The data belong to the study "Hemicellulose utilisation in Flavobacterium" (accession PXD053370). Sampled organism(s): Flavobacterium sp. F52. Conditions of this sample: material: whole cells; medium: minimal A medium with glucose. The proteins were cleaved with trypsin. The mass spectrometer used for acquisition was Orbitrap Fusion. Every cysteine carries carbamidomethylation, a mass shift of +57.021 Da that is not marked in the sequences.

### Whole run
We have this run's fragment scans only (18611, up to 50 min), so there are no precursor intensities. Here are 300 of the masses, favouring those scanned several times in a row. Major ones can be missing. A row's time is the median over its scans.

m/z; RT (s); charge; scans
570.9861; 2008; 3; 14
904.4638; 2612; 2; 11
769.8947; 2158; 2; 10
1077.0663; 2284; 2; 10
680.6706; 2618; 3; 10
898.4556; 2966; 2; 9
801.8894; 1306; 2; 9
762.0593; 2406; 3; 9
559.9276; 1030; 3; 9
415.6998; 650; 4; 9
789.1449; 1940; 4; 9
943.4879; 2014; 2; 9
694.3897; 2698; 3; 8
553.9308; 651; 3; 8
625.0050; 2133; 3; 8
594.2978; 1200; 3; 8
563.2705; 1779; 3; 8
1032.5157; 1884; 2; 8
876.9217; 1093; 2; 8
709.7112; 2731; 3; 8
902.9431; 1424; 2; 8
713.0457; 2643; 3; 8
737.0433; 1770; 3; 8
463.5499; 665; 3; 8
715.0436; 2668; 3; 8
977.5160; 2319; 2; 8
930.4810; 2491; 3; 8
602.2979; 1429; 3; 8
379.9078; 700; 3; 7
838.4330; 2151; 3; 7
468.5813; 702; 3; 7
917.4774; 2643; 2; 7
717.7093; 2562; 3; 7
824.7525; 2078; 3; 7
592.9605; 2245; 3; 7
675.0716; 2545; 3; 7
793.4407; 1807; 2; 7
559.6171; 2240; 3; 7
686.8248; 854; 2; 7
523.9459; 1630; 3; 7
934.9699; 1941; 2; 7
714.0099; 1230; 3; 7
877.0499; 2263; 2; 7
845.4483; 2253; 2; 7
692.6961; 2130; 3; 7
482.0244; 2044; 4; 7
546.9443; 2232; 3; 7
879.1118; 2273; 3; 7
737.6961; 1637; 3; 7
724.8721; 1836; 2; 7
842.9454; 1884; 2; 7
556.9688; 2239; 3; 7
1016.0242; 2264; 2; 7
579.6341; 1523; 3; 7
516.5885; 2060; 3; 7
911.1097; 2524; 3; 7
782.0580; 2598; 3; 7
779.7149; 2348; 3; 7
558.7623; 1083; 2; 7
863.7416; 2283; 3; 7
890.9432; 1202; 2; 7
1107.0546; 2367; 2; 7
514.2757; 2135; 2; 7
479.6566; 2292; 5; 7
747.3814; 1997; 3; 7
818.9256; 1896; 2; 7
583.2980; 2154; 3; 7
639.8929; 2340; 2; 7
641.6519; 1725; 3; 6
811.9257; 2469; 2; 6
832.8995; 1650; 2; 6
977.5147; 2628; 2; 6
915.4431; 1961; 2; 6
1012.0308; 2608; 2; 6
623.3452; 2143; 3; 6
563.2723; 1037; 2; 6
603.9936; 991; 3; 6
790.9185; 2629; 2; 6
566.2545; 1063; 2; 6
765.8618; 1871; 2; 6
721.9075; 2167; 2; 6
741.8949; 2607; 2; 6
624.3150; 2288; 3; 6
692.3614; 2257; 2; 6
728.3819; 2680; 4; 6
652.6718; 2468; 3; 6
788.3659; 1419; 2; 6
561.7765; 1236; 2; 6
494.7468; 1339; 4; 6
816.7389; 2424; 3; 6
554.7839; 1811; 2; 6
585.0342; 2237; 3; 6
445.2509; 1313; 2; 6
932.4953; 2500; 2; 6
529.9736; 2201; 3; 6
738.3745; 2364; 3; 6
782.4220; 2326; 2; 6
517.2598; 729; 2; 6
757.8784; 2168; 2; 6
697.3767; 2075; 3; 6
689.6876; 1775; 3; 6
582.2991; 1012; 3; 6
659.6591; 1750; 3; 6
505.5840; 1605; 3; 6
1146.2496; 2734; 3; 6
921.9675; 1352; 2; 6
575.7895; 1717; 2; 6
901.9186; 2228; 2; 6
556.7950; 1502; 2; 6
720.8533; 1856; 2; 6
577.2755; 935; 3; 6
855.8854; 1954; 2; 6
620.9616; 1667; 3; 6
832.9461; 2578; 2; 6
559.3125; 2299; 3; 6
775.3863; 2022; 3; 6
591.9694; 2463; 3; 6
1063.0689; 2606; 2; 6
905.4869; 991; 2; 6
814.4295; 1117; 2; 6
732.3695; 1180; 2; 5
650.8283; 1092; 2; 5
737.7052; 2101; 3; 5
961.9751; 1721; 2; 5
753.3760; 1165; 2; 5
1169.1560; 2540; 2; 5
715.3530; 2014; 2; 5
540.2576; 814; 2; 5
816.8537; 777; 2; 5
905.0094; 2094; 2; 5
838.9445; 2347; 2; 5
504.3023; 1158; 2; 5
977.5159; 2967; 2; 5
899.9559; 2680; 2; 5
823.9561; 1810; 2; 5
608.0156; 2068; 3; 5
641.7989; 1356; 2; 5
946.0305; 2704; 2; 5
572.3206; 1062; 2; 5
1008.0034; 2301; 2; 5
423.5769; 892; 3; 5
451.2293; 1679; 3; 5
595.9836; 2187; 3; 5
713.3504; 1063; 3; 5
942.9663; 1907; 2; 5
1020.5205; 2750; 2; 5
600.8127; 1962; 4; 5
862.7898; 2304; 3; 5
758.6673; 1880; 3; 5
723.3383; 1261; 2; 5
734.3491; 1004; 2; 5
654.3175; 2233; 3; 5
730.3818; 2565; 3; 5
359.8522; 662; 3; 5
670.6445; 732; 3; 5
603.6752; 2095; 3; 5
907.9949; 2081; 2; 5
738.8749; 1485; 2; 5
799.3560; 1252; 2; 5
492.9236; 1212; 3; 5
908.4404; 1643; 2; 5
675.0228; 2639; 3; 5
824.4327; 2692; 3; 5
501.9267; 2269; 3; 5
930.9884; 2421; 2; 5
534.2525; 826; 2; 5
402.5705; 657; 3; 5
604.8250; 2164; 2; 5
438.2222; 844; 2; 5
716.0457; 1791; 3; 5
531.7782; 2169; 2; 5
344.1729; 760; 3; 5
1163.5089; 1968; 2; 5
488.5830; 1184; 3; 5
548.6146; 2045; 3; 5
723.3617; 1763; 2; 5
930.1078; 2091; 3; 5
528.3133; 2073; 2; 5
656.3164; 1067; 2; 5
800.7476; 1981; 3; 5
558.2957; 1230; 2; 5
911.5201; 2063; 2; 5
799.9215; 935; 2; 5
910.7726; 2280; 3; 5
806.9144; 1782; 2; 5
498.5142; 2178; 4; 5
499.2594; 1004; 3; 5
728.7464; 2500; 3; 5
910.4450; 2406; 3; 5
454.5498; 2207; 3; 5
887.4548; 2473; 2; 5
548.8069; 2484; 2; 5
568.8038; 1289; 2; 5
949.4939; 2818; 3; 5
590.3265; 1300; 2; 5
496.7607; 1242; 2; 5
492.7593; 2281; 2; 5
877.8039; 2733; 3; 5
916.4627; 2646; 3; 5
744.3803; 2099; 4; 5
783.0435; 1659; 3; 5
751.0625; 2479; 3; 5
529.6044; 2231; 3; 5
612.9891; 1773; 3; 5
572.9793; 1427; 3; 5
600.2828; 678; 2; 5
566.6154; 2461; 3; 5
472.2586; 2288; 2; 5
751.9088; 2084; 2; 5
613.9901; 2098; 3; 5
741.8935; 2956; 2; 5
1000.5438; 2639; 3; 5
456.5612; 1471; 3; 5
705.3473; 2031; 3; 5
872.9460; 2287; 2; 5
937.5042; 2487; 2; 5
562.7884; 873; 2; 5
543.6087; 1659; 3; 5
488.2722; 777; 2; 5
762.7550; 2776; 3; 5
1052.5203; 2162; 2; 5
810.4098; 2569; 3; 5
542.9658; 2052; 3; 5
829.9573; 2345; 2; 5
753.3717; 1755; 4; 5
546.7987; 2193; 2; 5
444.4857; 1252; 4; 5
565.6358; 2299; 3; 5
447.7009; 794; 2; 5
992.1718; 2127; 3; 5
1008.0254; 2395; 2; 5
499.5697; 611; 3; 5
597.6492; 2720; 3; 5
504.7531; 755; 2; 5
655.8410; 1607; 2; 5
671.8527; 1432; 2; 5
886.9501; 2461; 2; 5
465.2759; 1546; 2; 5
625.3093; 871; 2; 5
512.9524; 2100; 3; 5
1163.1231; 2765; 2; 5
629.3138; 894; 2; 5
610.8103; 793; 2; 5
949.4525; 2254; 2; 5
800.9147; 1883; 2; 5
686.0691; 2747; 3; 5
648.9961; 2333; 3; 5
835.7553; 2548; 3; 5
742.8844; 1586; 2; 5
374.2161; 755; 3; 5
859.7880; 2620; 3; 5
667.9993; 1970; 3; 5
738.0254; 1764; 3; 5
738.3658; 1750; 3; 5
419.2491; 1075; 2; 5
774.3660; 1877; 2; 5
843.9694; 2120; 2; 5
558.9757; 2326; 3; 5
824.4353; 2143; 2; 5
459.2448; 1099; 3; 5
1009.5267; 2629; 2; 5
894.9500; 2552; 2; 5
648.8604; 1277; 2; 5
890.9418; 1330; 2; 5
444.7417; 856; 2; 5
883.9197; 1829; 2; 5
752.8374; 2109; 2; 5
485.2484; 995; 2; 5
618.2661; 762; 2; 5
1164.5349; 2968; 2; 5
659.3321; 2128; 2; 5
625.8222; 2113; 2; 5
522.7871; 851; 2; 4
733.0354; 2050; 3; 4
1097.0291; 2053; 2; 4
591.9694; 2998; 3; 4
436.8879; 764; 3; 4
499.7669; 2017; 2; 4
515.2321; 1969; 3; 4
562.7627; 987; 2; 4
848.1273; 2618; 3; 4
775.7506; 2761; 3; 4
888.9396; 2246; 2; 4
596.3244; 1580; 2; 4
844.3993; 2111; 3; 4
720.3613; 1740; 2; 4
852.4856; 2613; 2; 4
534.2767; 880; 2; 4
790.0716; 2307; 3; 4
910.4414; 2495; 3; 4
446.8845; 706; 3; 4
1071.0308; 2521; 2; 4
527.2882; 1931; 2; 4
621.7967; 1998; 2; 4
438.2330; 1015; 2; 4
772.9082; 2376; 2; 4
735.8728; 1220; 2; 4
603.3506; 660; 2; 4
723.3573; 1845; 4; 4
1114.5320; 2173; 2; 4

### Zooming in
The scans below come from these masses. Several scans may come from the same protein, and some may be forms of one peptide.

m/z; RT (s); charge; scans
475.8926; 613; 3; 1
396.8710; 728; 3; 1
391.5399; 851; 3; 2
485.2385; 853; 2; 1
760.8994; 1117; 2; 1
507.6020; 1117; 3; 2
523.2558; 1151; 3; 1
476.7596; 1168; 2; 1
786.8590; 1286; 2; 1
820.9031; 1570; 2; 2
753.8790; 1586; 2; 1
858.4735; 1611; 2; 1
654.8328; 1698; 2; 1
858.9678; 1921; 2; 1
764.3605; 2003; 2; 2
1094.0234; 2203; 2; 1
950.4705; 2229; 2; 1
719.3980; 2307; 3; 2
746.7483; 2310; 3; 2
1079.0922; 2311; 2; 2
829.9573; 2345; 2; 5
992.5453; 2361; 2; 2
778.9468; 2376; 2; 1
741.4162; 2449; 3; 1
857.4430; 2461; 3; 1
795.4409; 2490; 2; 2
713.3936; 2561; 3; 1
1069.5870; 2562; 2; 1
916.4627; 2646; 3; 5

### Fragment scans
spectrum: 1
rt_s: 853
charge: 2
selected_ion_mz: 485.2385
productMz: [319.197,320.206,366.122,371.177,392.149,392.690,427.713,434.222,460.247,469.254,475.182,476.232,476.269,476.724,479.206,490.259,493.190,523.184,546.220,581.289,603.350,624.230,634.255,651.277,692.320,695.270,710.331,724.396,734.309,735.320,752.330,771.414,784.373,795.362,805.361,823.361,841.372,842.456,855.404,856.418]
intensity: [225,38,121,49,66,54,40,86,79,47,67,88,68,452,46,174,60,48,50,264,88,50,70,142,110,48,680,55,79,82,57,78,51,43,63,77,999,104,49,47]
Peaks accounted for:
319.197  y3 +TAK
434.222  y4 +D
581.289  y5 +F
710.331  y6 +E
841.372  y7 +M
651.277  b5
752.330  b6 +T
823.361  b7 +A
692.320  y6-H2O
371.177  b3-H2O
634.255  b5-NH3
734.309  b6-H2O
795.362  a7
476.232  precursor-H2O²⁺
476.724  precursor-NH3²⁺
493.190  internal EFDT
523.184  internal MEFD
Best match: KMEFDTAK (confidence 0.99)
Source protein: Amidohydrolase (NU08_3613, A0A444VUU8, Flavobacterium anhuiense)

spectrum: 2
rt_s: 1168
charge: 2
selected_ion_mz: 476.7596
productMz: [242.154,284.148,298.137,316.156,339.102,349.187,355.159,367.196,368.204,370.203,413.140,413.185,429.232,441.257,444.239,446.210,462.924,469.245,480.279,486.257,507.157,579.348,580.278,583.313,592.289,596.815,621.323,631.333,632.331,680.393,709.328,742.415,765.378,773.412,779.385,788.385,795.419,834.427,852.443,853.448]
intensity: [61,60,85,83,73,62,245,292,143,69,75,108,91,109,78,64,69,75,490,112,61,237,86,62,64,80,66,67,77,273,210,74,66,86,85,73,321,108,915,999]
Peaks accounted for:
367.196  y3 +YGK
480.279  y4 +L
579.348  y5 +V
680.393  y6 +T
795.419  y7 +D
852.443  y8 +G
349.187  y3-H2O
834.427  y8-H2O
355.159  b4-H2O
429.232  internal DTVL
853.448  y8+i
Best match: VGDTVLYGK at M+1 (confidence 0.90)
Source protein: Co-chaperonin GroES (groS, A0A1G5KCV4, Flavobacterium anhuiense)

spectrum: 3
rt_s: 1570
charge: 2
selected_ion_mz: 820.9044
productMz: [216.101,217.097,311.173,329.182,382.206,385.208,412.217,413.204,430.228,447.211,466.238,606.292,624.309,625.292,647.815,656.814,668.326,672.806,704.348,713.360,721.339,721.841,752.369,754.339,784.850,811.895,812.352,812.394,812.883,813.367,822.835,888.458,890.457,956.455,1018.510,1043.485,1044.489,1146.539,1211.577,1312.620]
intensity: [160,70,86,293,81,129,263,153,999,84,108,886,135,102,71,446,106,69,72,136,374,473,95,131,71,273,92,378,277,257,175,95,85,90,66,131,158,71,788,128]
Peaks accounted for:
466.238  y3 +QYR
624.309  y5 +SA
752.369  y6 +Q
956.455  y8 +GF
1043.485  y9 +S
1211.577  y11 +PA
606.292  y11²⁺
1312.620  y12 +T
656.814  y12²⁺
713.360  y13²⁺ +L
216.101  b2 +NT
329.182  b3 +L
430.228  b4 +T
647.815  y12-H2O²⁺
704.348  y13-H2O²⁺
311.173  b3-H2O
412.217  b4-H2O
413.204  b4-NH3
668.326  b7-NH3
811.895  precursor-H2O²⁺
812.394  precursor-NH3²⁺
1044.489  y9+i
Best match: NTLTPASGFQSAQYR (confidence 0.99)
Source protein: Tryptophan 2 3-dioxygenase (Vermilion)-like protein (NU08_1718, A0A444W0I1, Flavobacterium anhuiense)

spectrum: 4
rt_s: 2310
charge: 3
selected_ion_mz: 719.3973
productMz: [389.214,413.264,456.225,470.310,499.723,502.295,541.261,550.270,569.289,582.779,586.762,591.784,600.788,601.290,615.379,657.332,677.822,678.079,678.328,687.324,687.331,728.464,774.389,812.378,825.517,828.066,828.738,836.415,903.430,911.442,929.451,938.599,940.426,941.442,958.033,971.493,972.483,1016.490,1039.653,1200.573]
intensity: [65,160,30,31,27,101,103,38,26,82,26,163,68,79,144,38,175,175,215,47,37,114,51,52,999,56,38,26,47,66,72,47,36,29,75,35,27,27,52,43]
Peaks accounted for:
389.214  y4
502.295  y5 +I
615.379  y6 +I
728.464  y7 +L
825.517  y8 +P
413.264  y8²⁺
938.599  y9 +L
1039.653  y10 +T
929.451  b9
1016.490  b10 +S
812.378  b8-H2O
911.442  b9-H2O
456.225  b9-H2O²⁺
550.270  b11-H2O²⁺
1200.573  b12-H2O
600.788  b12-H2O²⁺
601.290  b12-NH3²⁺
657.332  b13-H2O²⁺
Best match: EIDGGKETVSTTLPLIIGGQK (confidence 0.90)
Source protein: Electron transfer flavoprotein subunit beta (NU08_1075, A0A444W318, Flavobacterium anhuiense)

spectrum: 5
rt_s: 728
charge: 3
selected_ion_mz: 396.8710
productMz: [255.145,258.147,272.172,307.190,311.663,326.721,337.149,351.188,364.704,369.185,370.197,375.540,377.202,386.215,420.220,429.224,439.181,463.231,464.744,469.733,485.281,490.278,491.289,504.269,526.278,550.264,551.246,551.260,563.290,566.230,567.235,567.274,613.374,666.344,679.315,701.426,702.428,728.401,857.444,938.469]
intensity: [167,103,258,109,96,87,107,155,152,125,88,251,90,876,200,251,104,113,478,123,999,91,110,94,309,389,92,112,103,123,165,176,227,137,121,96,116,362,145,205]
Peaks accounted for:
272.172  y2 +PR
386.215  y3 +N
485.281  y4 +V
613.374  y5 +K
307.190  y5²⁺
728.401  y6 +D
364.704  y6²⁺
857.444  y7 +E
429.224  y7²⁺
464.744  y8²⁺ +A
255.145  y2-NH3
369.185  y3-NH3
420.220  y7-H2O²⁺
375.540  precursor-CH4SO³⁺
Best match: M(+15.99)IAEDKVNPR (confidence 0.99)

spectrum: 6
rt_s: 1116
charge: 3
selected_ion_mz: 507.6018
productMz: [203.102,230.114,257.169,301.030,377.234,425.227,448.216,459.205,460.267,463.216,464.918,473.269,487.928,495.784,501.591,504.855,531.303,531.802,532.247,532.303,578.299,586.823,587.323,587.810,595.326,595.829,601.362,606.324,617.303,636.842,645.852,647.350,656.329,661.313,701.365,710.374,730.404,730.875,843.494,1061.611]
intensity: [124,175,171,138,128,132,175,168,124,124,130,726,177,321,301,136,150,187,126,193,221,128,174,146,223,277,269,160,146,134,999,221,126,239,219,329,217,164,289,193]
Peaks accounted for:
473.269  y4
601.362  y5 +K
730.404  y6 +E
843.494  y7 +L
495.784  y8²⁺ +F
1061.611  y9 +A
531.303  y9²⁺
595.326  y10²⁺ +Q
645.852  y11²⁺ +T
710.374  y12²⁺ +E
586.823  y10-NH3²⁺
636.842  y11-H2O²⁺
701.365  y12-H2O²⁺
203.102  a2
501.591  precursor-H2O³⁺
230.114  internal TQ
448.216  internal TQAF
531.802  y9²⁺+i
532.303  y9²⁺+2i
587.323  y10-NH3²⁺+i
595.829  y10²⁺+i
Best match: TETQAFLEKPTQK (confidence 0.99)
Source protein: Gamma-glutamyl phosphate reductase (proA, A0ABY0LRG6, Flavobacterium anhuiense)

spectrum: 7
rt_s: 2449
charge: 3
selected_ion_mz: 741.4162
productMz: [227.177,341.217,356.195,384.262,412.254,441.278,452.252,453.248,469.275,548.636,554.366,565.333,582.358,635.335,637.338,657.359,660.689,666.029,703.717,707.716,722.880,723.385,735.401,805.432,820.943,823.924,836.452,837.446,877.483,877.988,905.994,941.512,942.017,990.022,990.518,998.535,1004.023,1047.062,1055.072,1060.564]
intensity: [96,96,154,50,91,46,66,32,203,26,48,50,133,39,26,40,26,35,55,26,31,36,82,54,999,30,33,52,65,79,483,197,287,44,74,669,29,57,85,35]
Peaks accounted for:
735.401  y6
836.452  y7 +T
657.359  y12²⁺
722.880  y13²⁺ +M
820.943  y15²⁺ +PV
877.483  y16²⁺ +I
905.994  y17²⁺ +G
941.512  y18²⁺ +A
998.535  y19²⁺ +N
666.029  y19³⁺
1055.072  y20²⁺ +L
703.717  y20³⁺
227.177  b2 +IL
341.217  b3 +N
412.254  b4 +A
469.275  b5 +G
582.358  b6 +I
990.022  y19-NH3²⁺
452.252  b5-NH3
565.333  b6-NH3
384.262  a4
441.278  a5
554.366  a6
635.335  internal PVMGHL
723.385  y13²⁺+i
877.988  y16²⁺+i
942.017  y18²⁺+i
990.518  y19-NH3²⁺+i
Best match: ILNAGIPVMGHLGLTPQSIYK (confidence 0.99)
Source protein: 3-methyl-2-oxobutanoate hydroxymethyltransferase (panB, A0A1G5HJG8, Flavobacterium anhuiense)

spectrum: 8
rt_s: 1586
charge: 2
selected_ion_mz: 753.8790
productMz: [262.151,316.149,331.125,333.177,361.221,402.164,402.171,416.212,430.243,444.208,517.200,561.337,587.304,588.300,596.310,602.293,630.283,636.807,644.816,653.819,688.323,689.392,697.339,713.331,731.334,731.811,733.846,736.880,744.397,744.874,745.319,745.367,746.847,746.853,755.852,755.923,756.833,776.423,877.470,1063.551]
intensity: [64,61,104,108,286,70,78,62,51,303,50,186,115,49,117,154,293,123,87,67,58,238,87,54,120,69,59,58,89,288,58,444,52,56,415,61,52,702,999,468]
Peaks accounted for:
262.151  y2 +SR
361.221  y3 +V
561.337  y5 +TV
689.392  y6 +Q
776.423  y7 +S
877.470  y8 +T
1063.551  y9 +W
596.310  y10²⁺ +Q
653.819  y11²⁺ +D
697.339  y12²⁺ +S
316.149  b3 +ISD
444.208  b4 +Q
630.283  b5 +W
731.334  b6 +T
587.304  y10-H2O²⁺
644.816  y11-H2O²⁺
688.323  y12-H2O²⁺
713.331  b6-H2O
416.212  a4
602.293  a5
744.874  precursor-H2O²⁺
745.367  precursor-NH3²⁺
331.125  internal SDQ
517.200  internal SDQW
Best match: ISDQWTSQTVVSR (confidence 0.99)
Source protein: TonB-dependent outer membrane receptor (NU08_0829, A0A444W2Q7, Flavobacterium anhuiense)

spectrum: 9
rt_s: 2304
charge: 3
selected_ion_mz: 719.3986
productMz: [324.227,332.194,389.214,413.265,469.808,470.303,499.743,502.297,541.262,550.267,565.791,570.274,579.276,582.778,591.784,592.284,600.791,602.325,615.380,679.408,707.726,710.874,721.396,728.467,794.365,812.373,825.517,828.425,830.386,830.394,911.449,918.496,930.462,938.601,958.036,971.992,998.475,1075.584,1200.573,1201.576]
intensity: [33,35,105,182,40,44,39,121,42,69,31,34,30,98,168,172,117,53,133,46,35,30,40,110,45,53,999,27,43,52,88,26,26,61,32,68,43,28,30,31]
Same precursor as scan 4 and at about the same time. Recurring here: that scan's y4, y5, y6, y7, y8, y8²⁺ and y9.
Peaks accounted for:
332.194  y3 +GQK
389.214  y4 +G
502.297  y5 +I
615.380  y6 +I
728.467  y7 +L
825.517  y8 +P
413.265  y8²⁺
938.601  y9 +L
469.808  y9²⁺
830.386  b8
812.373  b8-H2O
911.449  b9-H2O
998.475  b10-H2O
499.743  b10-H2O²⁺
550.267  b11-H2O²⁺
1200.573  b12-H2O
600.791  b12-H2O²⁺
324.227  internal LPL
1201.576  b12-H2O+i
Best match: EIDGGKETVSTTLPLIIGGQK (confidence 0.90)
Source protein: Electron transfer flavoprotein subunit beta (NU08_1075, A0A444W318, Flavobacterium anhuiense)

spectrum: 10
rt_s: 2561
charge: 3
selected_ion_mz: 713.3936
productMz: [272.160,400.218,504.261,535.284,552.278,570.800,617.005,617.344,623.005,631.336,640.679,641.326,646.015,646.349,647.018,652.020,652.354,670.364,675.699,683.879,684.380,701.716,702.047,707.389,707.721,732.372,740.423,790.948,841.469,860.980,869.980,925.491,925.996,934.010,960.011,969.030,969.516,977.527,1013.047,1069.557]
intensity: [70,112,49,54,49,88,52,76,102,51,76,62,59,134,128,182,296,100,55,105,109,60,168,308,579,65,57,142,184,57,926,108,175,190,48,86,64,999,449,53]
Peaks accounted for:
504.261  y4
732.372  y6 +LD
1069.557  y9 +SHL
535.284  y9²⁺
570.800  y10²⁺ +A
683.879  y12²⁺ +LL
740.423  y13²⁺ +I
790.948  y14²⁺ +T
841.469  y15²⁺ +T
869.980  y16²⁺ +G
934.010  y17²⁺ +Q
623.005  y17³⁺
977.527  y18²⁺ +S
652.020  y18³⁺
1013.047  y19²⁺ +A
675.699  y19³⁺
272.160  b3 +IAS
400.218  b4 +Q
860.980  y16-H2O²⁺
925.491  y17-NH3²⁺
641.326  b7-H2O
707.389  precursor-H2O³⁺
707.721  precursor-NH3³⁺
652.354  y18³⁺+i
684.380  y12²⁺+i
925.996  y17-NH3²⁺+i
Best match: IASQGTTILLASHLLDEVEK (confidence 0.99)
Source protein: ABC transporter ATP-binding protein YxlF (yxlF_4, A0AAC9D2U0, Flavobacterium anhuiense)

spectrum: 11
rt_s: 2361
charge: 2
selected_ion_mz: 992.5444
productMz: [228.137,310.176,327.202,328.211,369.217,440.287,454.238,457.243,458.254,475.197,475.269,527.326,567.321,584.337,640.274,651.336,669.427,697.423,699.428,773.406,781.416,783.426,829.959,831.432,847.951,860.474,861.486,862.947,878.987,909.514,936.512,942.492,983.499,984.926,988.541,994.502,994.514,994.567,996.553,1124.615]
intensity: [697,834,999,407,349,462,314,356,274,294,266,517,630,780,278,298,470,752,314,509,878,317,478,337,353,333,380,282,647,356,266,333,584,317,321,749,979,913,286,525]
Peaks accounted for:
310.176  y2 +YK
457.243  y3 +F
781.416  y6 +PNL
909.514  y7 +K
996.553  y8 +S
1124.615  y10 +GA
878.987  y16²⁺
228.137  b2 +IN
327.202  b3 +V
440.287  b4 +I
527.326  b5 +S
584.337  b6 +G
697.423  b7 +I
860.474  b8 +Y
988.541  b10 +GA
567.321  b6-NH3
669.427  a7
Best match: INVISGIYGASKPNLFYK (confidence 0.99)
Source protein: a variant or close relative of Response regulator receiver protein (NU08_3898, A0A444VUT3, Flavobacterium anhuiense)

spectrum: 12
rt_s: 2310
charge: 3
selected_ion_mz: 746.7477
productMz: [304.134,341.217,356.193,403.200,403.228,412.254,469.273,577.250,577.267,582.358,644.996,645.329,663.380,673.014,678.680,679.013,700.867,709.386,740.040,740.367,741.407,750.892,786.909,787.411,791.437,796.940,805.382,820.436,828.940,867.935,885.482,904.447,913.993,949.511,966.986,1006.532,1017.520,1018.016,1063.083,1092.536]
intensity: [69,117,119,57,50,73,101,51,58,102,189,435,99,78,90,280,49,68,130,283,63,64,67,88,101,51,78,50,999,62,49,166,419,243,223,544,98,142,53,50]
Against scan 7, this peptide measures about 15.99 Da heavier. Shared peaks include scan 7's b3, b4, b5 and b6. Moved by the same mass, divided by the ion's charge: scan 7's y15²⁺ to 828.940, y16²⁺ to 885.482, y17²⁺ to 913.993, y18²⁺ to 949.511, y19²⁺ to 1006.532.
Peaks accounted for:
828.940  y15²⁺
885.482  y16²⁺ +I
913.993  y17²⁺ +G
949.511  y18²⁺ +A
1006.532  y19²⁺ +N
1063.083  y20²⁺ +L
341.217  b3 +ILN
412.254  b4 +A
469.273  b5 +G
582.358  b6 +I
796.940  y15-CH4SO²⁺
304.134  internal VM(+15.99)G
356.193  internal LNAG
Best match: ILNAGIPVM(+15.99)GHLGLTPQSIYK (confidence 0.90)
Source protein: 3-methyl-2-oxobutanoate hydroxymethyltransferase (panB, A0A1G5HJG8, Flavobacterium anhuiense)

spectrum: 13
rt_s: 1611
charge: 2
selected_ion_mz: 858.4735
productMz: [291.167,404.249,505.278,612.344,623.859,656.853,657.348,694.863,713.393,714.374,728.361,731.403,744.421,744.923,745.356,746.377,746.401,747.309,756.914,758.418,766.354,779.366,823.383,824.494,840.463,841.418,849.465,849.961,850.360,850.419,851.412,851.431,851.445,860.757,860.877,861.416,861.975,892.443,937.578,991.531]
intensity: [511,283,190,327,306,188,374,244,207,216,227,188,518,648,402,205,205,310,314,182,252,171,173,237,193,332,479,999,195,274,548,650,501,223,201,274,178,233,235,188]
Peaks accounted for:
291.167  y3 +SGK
404.249  y4 +I
612.344  y6 +AH
824.494  y8 +VI
937.578  y9 +I
744.421  y14²⁺
779.366  b7
892.443  b8 +I
991.531  b9 +V
656.853  b12²⁺ +IAH
713.393  b13²⁺ +I
756.914  b14²⁺ +S
849.465  precursor-H2O²⁺
849.961  precursor-NH3²⁺
744.923  y14²⁺+i
Best match: VELENGHIVIAHISGK (confidence 0.99)
Source protein: Translation initiation factor IF-1 (infA, A0A1G5J834, Flavobacterium anhuiense)

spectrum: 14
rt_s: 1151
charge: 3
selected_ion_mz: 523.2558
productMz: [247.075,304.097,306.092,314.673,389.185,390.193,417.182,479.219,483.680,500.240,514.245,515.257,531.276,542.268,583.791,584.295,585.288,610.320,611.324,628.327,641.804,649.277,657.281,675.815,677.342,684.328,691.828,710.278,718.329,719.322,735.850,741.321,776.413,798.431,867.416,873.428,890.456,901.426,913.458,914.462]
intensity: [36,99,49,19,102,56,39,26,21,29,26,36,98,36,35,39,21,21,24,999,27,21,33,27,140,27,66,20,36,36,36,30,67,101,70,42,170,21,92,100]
Peaks accounted for:
657.281  y5
867.416  y7 +PL
684.328  y12²⁺
675.815  y12-NH3²⁺
Best match: VTADVNTPLDEEHK (confidence 0.60)
Source protein: TonB-dependent outer membrane receptor (NU08_0829, A0A444W2Q7, Flavobacterium anhuiense), if the peptide is right

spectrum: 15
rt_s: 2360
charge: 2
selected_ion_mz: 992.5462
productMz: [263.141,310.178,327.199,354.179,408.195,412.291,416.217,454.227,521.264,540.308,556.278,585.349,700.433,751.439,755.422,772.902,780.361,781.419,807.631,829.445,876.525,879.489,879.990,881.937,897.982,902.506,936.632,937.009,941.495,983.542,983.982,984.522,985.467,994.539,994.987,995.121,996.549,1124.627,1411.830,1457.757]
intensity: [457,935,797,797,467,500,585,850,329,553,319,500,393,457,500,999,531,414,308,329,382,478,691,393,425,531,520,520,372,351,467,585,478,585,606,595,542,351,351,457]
Same precursor as scan 11 and at about the same time. Shared peaks include scan 11's b3, y2, y6, y8 and y10.
Peaks accounted for:
310.178  y2 +YK
781.419  y6
996.549  y8 +SK
1124.627  y10 +GA
1457.757  y13 +GIY
772.902  y14²⁺ +S
829.445  y15²⁺ +I
327.199  b3 +INV
755.422  b15-H2O²⁺
983.542  precursor-H2O²⁺
Best match: INVISGIYGASKPNLFYK (confidence 0.90)
Source protein: a variant or close relative of Response regulator receiver protein (NU08_3898, A0A444VUT3, Flavobacterium anhuiense)

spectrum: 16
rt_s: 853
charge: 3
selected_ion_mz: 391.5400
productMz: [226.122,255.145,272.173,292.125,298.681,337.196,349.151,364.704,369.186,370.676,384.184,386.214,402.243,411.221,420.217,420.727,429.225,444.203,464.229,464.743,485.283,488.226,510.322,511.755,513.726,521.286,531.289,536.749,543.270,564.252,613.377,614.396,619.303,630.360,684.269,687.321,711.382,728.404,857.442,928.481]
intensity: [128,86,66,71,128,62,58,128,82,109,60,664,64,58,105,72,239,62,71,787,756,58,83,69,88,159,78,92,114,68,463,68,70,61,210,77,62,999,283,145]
Against scan 5, the neutral mass is about 15.99 Da lighter. Recurring here: that scan's y3, y4, y5, y6, y6²⁺, y7, y7²⁺ and y8²⁺.
Peaks accounted for:
272.173  y2 +PR
386.214  y3 +N
485.283  y4 +V
613.377  y5 +K
728.404  y6 +D
364.704  y6²⁺
857.442  y7 +E
429.225  y7²⁺
928.481  y8 +A
464.743  y8²⁺
521.286  y9²⁺ +I
255.145  y2-NH3
369.186  y3-NH3
298.681  y5-NH3²⁺
711.382  y6-NH3
420.217  y7-H2O²⁺
Best match: MIAEDKVNPR (confidence 0.99)

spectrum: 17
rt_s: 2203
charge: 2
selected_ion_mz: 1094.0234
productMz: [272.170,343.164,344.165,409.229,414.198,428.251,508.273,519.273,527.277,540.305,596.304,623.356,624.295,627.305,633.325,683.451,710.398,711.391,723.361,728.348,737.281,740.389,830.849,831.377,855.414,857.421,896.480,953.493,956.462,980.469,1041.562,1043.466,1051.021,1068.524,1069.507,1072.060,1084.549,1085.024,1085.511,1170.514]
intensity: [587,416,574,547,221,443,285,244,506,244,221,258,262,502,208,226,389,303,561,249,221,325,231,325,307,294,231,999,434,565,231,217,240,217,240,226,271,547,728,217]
Peaks accounted for:
272.170  y2 +PR
409.229  y3 +H
623.356  y5 +TI
710.398  y6 +S
896.480  y7 +W
953.493  y8 +G
1068.524  y9 +D
343.164  b3 +LDN
527.277  b5 +IA
740.389  b7 +NV
855.414  b8 +D
956.462  b9 +T
624.295  b6-NH3
723.361  b7-NH3
1085.024  precursor-H2O²⁺
1085.511  precursor-NH3²⁺
414.198  internal DNIA
Best match: LDNIANVDTYDGWSTIHPR (confidence 0.99)
Source protein: TonB-dependent outer membrane receptor (NU08_0829, A0A444W2Q7, Flavobacterium anhuiense)

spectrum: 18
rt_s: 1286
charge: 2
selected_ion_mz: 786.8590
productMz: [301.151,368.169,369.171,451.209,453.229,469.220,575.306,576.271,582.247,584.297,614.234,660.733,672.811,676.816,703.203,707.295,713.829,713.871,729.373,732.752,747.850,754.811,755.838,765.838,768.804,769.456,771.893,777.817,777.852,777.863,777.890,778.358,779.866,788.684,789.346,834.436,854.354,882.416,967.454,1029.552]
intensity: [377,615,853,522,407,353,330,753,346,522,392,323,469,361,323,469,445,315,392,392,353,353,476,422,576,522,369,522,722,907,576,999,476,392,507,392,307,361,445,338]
Peaks accounted for:
576.271  y6
854.354  y8 +YD
967.454  y9 +L
882.416  b7
777.852  precursor-H2O²⁺
778.358  precursor-NH3²⁺
Best match: FGHTYLYDGGTGER (confidence 0.90)
Source protein: DNA-directed RNA polymerase subunit beta (rpoB, A0AAC9CZB4, Flavobacterium anhuiense)

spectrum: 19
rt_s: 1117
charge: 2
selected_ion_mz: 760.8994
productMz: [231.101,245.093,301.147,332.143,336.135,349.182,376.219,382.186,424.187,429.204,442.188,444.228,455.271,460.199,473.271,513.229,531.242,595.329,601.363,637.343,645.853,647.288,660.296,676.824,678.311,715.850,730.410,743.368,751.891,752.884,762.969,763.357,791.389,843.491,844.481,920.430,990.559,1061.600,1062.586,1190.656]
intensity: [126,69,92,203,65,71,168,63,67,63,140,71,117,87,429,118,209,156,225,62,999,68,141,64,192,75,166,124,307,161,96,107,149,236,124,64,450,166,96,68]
The same neutral mass as scan 6, at another charge and at about the same time. Recurring here: that scan's y4, y5, y6, y7, y9, y10²⁺ and y11²⁺.
Peaks accounted for:
376.219  y3 +TQK
473.271  y4 +P
601.363  y5 +K
730.410  y6 +E
843.491  y7 +L
990.559  y8 +F
1061.600  y9 +A
595.329  y10²⁺ +Q
645.853  y11²⁺ +T
231.101  b2 +TE
332.143  b3 +T
460.199  b4 +Q
531.242  b5 +A
678.311  b6 +F
791.389  b7 +L
920.430  b8 +E
637.343  y11-NH3²⁺
442.188  b4-H2O
513.229  b5-H2O
660.296  b6-H2O
751.891  precursor-H2O²⁺
Best match: TETQAFLEKPTQK (confidence 0.99)
Source protein: Gamma-glutamyl phosphate reductase (proA, A0ABY0LRG6, Flavobacterium anhuiense)

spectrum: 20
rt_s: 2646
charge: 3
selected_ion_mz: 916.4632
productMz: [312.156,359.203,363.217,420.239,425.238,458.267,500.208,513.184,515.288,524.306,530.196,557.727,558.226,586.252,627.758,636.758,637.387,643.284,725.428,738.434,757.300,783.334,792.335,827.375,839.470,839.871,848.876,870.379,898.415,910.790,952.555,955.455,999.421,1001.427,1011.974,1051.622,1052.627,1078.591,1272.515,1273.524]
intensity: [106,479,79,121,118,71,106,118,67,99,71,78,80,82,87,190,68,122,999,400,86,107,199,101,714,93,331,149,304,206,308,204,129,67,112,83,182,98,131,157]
Peaks accounted for:
359.203  y3 +PSR
458.267  y4 +V
515.288  y5 +G
725.428  y7 +PL
363.217  y7²⁺
839.470  y8 +N
420.239  y8²⁺
952.555  y9 +L
1051.622  y10 +V
738.434  y14²⁺
757.300  b6
870.379  b7 +L
999.421  b8 +E
557.727  b9²⁺ +D
1272.515  b11 +GT
636.758  b11²⁺
792.335  b14²⁺ +PVD
848.876  b15²⁺ +I
898.415  b16²⁺ +V
1011.974  b18²⁺ +LN
627.758  b11-H2O²⁺
783.334  b14-H2O²⁺
839.871  b15-H2O²⁺
910.790  precursor-NH3³⁺
312.156  internal PVD
425.238  internal PVDI
524.306  internal PVDIV
637.387  internal PVDIVL
558.226  b9²⁺+i
1273.524  b11+i
Best match: HEDMPFLEDGTPVDIVLNPLGVPSR (confidence 0.99)
Source protein: DNA-directed RNA polymerase subunit beta (rpoB, A0AAC9CZB4, Flavobacterium anhuiense)

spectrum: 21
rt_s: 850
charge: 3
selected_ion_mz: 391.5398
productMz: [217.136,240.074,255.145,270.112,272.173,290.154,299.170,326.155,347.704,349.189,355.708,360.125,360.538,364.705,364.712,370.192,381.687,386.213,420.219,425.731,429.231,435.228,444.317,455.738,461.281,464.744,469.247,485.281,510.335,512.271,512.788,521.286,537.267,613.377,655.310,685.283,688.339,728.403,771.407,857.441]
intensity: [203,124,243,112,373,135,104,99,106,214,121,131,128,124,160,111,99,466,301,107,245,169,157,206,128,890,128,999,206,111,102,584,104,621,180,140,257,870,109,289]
The same precursor as scan 16 and at about the same time. The peaks in common include scan 16's y3, y4, y5, y6, y6²⁺, y7, y8²⁺ and y9²⁺.
Peaks accounted for:
272.173  y2 +PR
386.213  y3 +N
485.281  y4 +V
613.377  y5 +K
728.403  y6 +D
364.705  y6²⁺
857.441  y7 +E
464.744  y8²⁺ +A
521.286  y9²⁺ +I
255.145  y2-NH3
420.219  y7-H2O²⁺
455.738  y8-H2O²⁺
217.136  a2
Best match: MIAEDKVNPR (confidence 0.99)

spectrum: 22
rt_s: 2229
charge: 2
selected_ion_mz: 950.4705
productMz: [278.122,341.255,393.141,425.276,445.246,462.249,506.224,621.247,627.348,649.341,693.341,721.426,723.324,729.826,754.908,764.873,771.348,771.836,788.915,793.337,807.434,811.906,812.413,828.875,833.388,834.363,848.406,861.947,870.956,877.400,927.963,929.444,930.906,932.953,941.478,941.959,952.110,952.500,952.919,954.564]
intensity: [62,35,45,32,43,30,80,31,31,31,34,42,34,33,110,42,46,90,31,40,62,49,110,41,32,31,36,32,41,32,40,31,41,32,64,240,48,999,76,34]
Peaks accounted for:
721.426  y6
393.141  b3 +NYD
506.224  b4 +L
621.247  b5 +D
793.337  b7 +TA
771.348  b13²⁺
341.255  y3-H2O
941.959  precursor-NH3²⁺
Best match: NYDLDTAKEEAYQLVK (confidence 0.90)
Source protein: Guanylate kinase (gmk, A0A1G5CI85, Flavobacterium anhuiense)

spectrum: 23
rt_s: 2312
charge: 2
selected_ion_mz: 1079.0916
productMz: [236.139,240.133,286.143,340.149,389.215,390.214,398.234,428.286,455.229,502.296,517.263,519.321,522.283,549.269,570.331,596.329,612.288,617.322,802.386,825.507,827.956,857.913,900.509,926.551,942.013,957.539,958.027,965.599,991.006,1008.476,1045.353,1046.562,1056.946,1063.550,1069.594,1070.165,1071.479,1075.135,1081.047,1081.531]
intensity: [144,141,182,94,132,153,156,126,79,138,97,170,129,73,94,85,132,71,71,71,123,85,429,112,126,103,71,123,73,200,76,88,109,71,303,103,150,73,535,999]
Peaks accounted for:
389.215  y4
502.296  y5 +I
825.507  y8 +PLI
957.539  y19²⁺
827.956  b16²⁺
340.149  b3-H2O
1069.594  precursor-H2O²⁺
Best match: EIDGGKETVSTTLPLIIGGQK at M+1 (confidence 0.60)
Source protein: Electron transfer flavoprotein subunit beta (NU08_1075, A0A444W318, Flavobacterium anhuiense), if the peptide is right

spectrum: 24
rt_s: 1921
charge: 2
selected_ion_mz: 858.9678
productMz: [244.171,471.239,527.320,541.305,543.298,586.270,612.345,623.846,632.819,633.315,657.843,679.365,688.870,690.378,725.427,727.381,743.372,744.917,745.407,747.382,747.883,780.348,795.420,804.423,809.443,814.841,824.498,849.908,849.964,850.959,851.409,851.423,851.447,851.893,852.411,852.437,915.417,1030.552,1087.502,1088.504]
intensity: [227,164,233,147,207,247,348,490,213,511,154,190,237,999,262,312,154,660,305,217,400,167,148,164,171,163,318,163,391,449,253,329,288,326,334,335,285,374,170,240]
Compared with scan 13, this peptide measures about 0.99 Da heavier. Shared peaks include that scan's y6 and y8. Shifted by that mass, divided by the ion's charge: scan 13's b7 to 780.348, y14²⁺ to 744.917.
Peaks accounted for:
541.305  y5
612.345  y6 +A
725.427  y7 +I
824.498  y8 +V
623.846  y12²⁺
744.917  y14²⁺ +LE
471.239  b4
586.270  b5 +N(+0.98)
780.348  b7 +GH
679.365  y13-H2O²⁺
849.964  precursor-H2O²⁺
Best match: VELEN(+0.98)GHIVIAHISGK (confidence 0.98)
Source protein: Translation initiation factor IF-1 (infA, A0A1G5J834, Flavobacterium anhuiense)

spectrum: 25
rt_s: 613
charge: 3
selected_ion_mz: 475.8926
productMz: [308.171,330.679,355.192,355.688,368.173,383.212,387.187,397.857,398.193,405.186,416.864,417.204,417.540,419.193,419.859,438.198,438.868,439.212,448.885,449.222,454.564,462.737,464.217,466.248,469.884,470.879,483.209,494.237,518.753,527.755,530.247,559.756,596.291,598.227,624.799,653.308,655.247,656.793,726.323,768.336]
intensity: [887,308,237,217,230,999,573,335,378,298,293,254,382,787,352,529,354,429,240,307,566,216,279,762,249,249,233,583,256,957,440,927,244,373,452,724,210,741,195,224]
Peaks accounted for:
383.212  y3 +HAR
530.247  y4 +M(+15.99)
387.187  y6²⁺ +DK
494.237  y8²⁺ +VD
559.756  y9²⁺ +M
419.193  y10³⁺ +H
656.793  y11²⁺ +G
438.198  y11³⁺
308.171  b3 +LGH
439.212  b4 +M
653.308  b6 +VD
768.336  b7 +D
466.248  y4-CH4SO
355.192  y6-CH4SO²⁺
527.755  y9-CH4SO²⁺
624.799  y11-CH4SO²⁺
454.564  precursor-CH4SO³⁺
469.884  precursor-H2O³⁺
368.173  internal HMV
Best match: LGHMVDDKM(+15.99)HAR (confidence 0.99)
Source protein: DNA-directed RNA polymerase subunit beta (rpoB, A0AAC9CZB4, Flavobacterium anhuiense)

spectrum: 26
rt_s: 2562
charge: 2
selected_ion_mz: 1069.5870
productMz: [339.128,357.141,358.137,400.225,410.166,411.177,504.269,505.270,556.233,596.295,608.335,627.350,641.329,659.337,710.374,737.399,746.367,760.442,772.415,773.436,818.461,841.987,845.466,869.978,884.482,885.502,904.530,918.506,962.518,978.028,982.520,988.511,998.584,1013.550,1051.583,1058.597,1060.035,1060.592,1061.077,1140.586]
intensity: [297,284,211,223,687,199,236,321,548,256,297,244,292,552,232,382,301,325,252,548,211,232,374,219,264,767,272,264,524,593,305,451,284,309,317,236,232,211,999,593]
The same neutral mass as scan 10, at another charge and at about the same time. The peaks in common include that scan's b4, y4 and y16²⁺.
Peaks accounted for:
504.269  y4
845.466  y7 +LLD
982.520  y8 +H
1140.586  y10 +AS
627.350  y11²⁺ +L
869.978  y16²⁺
400.225  b4
659.337  b7 +GTT
772.415  b8 +I
885.502  b9 +L
998.584  b10 +L
760.442  b15²⁺
641.329  b7-H2O
1060.592  precursor-H2O²⁺
1061.077  precursor-NH3²⁺
Best match: IASQGTTILLASHLLDEVEK (confidence 0.90)
Source protein: ABC transporter ATP-binding protein YxlF (yxlF_4, A0AAC9D2U0, Flavobacterium anhuiense)

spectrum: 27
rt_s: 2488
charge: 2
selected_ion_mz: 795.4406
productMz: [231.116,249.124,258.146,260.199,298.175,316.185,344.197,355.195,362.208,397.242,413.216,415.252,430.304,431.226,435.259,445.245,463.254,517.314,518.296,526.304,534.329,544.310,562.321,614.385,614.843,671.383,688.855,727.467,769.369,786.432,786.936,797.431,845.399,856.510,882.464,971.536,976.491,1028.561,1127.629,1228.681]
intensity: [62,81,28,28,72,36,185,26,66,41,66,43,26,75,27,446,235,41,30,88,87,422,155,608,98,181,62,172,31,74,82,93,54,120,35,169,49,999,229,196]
Peaks accounted for:
260.199  y2 +LK
430.304  y4 +GI
614.385  y6 +PS
727.467  y7 +L
856.510  y8 +E
971.536  y9 +D
1028.561  y10 +G
1127.629  y11 +V
1228.681  y12 +T
614.843  y12²⁺
671.383  y13²⁺ +I
249.124  b2 +FT
362.208  b3 +I
463.254  b4 +T
562.321  b5 +V
976.491  b9
231.116  b2-H2O
344.197  b3-H2O
445.245  b4-H2O
544.310  b5-H2O
845.399  b8-H2O
435.259  a4
534.329  a5
786.432  precursor-H2O²⁺
786.936  precursor-NH3²⁺
258.146  internal TVG
298.175  internal LPS
316.185  internal TIT
355.195  internal LPSG
415.252  internal TITV
Best match: FTITVGDELPSGILK (confidence 0.99)
Source protein: DNA-directed RNA polymerase subunit beta (rpoB, A0AAC9CZB4, Flavobacterium anhuiense)

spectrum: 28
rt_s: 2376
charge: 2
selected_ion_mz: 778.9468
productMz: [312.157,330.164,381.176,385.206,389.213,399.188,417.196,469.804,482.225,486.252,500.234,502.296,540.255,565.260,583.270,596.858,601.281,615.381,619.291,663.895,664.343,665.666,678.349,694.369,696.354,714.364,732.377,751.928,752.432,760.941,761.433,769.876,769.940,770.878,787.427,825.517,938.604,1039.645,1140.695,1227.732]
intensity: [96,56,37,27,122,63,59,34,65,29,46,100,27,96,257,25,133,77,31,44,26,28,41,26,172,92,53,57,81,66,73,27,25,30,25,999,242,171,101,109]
Against scan 4, this peptide measures about 599.29 Da lighter. Shared peaks include that scan's y4, y5, y6, y8, y9 and y10. Moved by the same mass: that scan's b9 to 330.164 (b3 here), b10 to 417.196 (b4 here).
Peaks accounted for:
389.213  y4
502.296  y5 +I
615.381  y6 +I
825.517  y8 +PL
938.604  y9 +L
469.804  y9²⁺
1039.645  y10 +T
1140.695  y11 +T
1227.732  y12 +S
663.895  y13²⁺ +V
330.164  b3 +ETV
417.196  b4 +S
619.291  b6 +TT
732.377  b7 +L
312.157  b3-H2O
399.188  b4-H2O
500.234  b5-H2O
601.281  b6-H2O
714.364  b7-H2O
769.940  precursor-H2O²⁺
Best match: ETVSTTLPLIIGGQK (confidence 0.99)
Source protein: Electron transfer flavoprotein subunit beta (NU08_1075, A0A444W318, Flavobacterium anhuiense)

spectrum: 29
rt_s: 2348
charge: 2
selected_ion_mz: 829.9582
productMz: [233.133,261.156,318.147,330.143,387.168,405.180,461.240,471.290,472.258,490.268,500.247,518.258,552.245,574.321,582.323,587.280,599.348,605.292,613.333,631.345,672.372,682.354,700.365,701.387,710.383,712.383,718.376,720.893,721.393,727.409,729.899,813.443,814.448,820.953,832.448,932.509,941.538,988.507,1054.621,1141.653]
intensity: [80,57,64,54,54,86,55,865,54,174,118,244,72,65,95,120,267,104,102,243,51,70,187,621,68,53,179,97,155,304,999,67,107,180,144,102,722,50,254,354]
Peaks accounted for:
261.156  y3 +GGK
471.290  y5 +PL
599.348  y6 +Q
727.409  y7 +Q
941.538  y9 +IT
1054.621  y10 +L
1141.653  y11 +S
701.387  y13²⁺ +PY
729.899  y14²⁺ +G
518.258  b5
605.292  b6 +S
718.376  b7 +L
932.509  b9 +IT
582.323  y6-NH3
710.383  y7-NH3
720.893  y14-H2O²⁺
721.393  y14-NH3²⁺
500.247  b5-H2O
587.280  b6-H2O
700.365  b7-H2O
813.443  b8-H2O
820.953  precursor-H2O²⁺
461.240  internal PYSL
574.321  internal PYSLI
Best match: SIGPYSLITQQPLGGK (confidence 0.99)
Source protein: DNA-directed RNA polymerase subunit beta (rpoB, A0AAC9CZB4, Flavobacterium anhuiense)

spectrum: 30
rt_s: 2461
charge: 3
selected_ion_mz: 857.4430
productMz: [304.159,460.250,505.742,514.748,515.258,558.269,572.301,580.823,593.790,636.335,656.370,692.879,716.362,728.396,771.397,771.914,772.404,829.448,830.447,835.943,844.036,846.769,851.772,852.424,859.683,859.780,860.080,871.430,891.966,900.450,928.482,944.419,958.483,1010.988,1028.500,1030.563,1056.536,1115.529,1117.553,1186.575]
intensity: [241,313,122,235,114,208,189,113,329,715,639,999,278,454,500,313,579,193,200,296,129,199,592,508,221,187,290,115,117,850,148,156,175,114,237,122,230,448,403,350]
Peaks accounted for:
304.159  y2 +ER
460.250  y4 +GV
656.370  y6 +PV
771.397  y7 +D
900.450  y8 +E
1028.500  y9 +Q
514.748  y9²⁺
1115.529  y10 +S
558.269  y10²⁺
1186.575  y11 +A
593.790  y11²⁺
871.430  y16²⁺
716.362  b6
829.448  b7 +L
572.301  b10²⁺ +SLN
636.335  b11²⁺ +Q
692.879  b12²⁺ +L
728.396  b13²⁺ +A
771.914  b14²⁺ +S
835.943  b15²⁺ +Q
505.742  y9-H2O²⁺
851.772  precursor-NH3³⁺
830.447  b7+i
Best match: KVDEMILSLNQLASQEDPVGVER (confidence 0.99)
Source protein: Gamma-glutamyl phosphate reductase (proA, A0ABY0LRG6, Flavobacterium anhuiense)

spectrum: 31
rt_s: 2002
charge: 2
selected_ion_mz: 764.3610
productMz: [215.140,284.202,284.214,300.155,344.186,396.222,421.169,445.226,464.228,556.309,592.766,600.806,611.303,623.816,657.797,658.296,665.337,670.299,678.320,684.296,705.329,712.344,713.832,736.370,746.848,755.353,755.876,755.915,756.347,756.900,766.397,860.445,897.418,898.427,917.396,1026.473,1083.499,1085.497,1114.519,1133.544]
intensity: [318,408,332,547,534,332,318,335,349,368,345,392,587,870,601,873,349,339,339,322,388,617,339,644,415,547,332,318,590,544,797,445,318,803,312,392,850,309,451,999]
Peaks accounted for:
464.228  y3 +WMK
611.303  y4 +F
712.344  y5 +T
897.418  y7 +GQ
1026.473  y8 +E
1083.499  y9 +G
592.766  y10²⁺ +T
713.832  y12²⁺ +IE
215.140  b2 +TI
344.186  b3 +E
445.226  b4 +T
705.329  y12-NH3²⁺
670.299  b7-H2O
755.353  precursor-H2O²⁺
Best match: TIETGEGQTFWMK (confidence 0.99)
Source protein: Thioesterase (NU08_4270, A0A444VT05, Flavobacterium anhuiense)

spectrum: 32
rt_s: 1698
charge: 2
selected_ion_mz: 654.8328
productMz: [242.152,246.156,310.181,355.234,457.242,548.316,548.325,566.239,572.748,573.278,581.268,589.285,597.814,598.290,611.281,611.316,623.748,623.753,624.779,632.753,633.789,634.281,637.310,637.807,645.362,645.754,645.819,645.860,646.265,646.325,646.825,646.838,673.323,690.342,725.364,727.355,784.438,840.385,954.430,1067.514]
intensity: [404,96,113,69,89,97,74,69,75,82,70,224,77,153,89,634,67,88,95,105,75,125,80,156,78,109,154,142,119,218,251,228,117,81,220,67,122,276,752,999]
Peaks accounted for:
310.181  y2 +YK
457.242  y3 +F
611.316  y5 +PG
725.364  y6 +N
840.385  y7 +D
954.430  y8 +N
1067.514  y9 +I
598.290  y10²⁺ +Q
242.152  b2 +LQ
355.234  b3 +I
589.285  y10-H2O²⁺
645.819  precursor-H2O²⁺
646.325  precursor-NH3²⁺
646.825  precursor-NH3²⁺+i
Best match: LQINDNPGFYK (confidence 0.99)
Source protein: non-specific protein-tyrosine kinase (SAMN02927916_3607, A0ABY0LZP1, Flavobacterium anhuiense)

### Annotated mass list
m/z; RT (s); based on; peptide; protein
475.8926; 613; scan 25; LGHMVDDKM(+15.99)HAR; rpoB
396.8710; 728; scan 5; M(+15.99)IAEDKVNPR; -
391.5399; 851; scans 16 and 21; MIAEDKVNPR; -
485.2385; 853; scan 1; KMEFDTAK; Amidohydrolase (A0A444VUU8)
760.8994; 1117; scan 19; TETQAFLEKPTQK; proA
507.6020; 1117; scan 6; TETQAFLEKPTQK; proA
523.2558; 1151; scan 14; VTADVNTPLDEEHK (uncertain); TonB-dependent outer membrane receptor (A0A444W2Q7), if the peptide is right
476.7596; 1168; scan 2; VGDTVLYGK at M+1; groS
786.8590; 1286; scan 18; FGHTYLYDGGTGER; rpoB
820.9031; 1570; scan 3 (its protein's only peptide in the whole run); NTLTPASGFQSAQYR; Tryptophan 2 3-dioxygenase (Vermilion)-like protein (A0A444W0I1) (rests on one peptide)
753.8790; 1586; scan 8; ISDQWTSQTVVSR; TonB-dependent outer membrane receptor (A0A444W2Q7)
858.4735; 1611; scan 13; VELENGHIVIAHISGK; infA
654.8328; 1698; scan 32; LQINDNPGFYK; non-specific protein-tyrosine kinase (A0ABY0LZP1)
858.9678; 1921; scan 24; VELEN(+0.98)GHIVIAHISGK; infA
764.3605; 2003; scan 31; TIETGEGQTFWMK; Thioesterase (A0A444VT05)
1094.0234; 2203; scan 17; LDNIANVDTYDGWSTIHPR; TonB-dependent outer membrane receptor (A0A444W2Q7)
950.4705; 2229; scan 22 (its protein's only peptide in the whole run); NYDLDTAKEEAYQLVK; gmk (rests on one peptide)
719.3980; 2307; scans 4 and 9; EIDGGKETVSTTLPLIIGGQK; Electron transfer flavoprotein subunit beta (A0A444W318)
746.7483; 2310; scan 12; ILNAGIPVM(+15.99)GHLGLTPQSIYK; panB
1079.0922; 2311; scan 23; EIDGGKETVSTTLPLIIGGQK at M+1 (uncertain); Electron transfer flavoprotein subunit beta (A0A444W318), if the peptide is right
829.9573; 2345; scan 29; SIGPYSLITQQPLGGK; rpoB
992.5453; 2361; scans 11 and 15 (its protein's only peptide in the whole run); INVISGIYGASKPNLFYK; a variant or close relative of Response regulator receiver protein (A0A444VUT3) (rests on one peptide)
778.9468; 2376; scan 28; ETVSTTLPLIIGGQK; Electron transfer flavoprotein subunit beta (A0A444W318)
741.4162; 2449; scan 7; ILNAGIPVMGHLGLTPQSIYK; panB
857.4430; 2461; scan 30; KVDEMILSLNQLASQEDPVGVER; proA
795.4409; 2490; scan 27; FTITVGDELPSGILK; rpoB
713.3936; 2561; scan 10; IASQGTTILLASHLLDEVEK; ABC transporter ATP-binding protein YxlF (A0AAC9D2U0)
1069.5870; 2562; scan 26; IASQGTTILLASHLLDEVEK; ABC transporter ATP-binding protein YxlF (A0AAC9D2U0)
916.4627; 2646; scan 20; HEDMPFLEDGTPVDIVLNPLGVPSR; rpoB

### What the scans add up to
- Scans 4, 9 and 28: 2 peptides of Electron transfer flavoprotein subunit beta (NU08_1075, A0A444W318, Flavobacterium anhuiense). These scans cover residues 156-176 of its 248 residues. Scan 23 may belong here too.
- Scans 6, 19 and 30: 2 peptides of Gamma-glutamyl phosphate reductase (proA, A0ABY0LRG6, Flavobacterium anhuiense). These scans cover residues 55-77 and 164-176 of its 397 residues.
- Scans 8 and 17: 2 peptides of TonB-dependent outer membrane receptor (NU08_0829, A0A444W2Q7, Flavobacterium anhuiense). These scans cover residues 385-397 and 798-816 of its 829 residues. Scan 14 may belong here too.
- Scans 18, 20, 25, 27 and 29: 5 peptides of DNA-directed RNA polymerase subunit beta (rpoB, A0AAC9CZB4, Flavobacterium anhuiense). These scans cover residues 1017-1031, 1065-1089, 1136-1149 and 1164-1191 of its 1270 residues.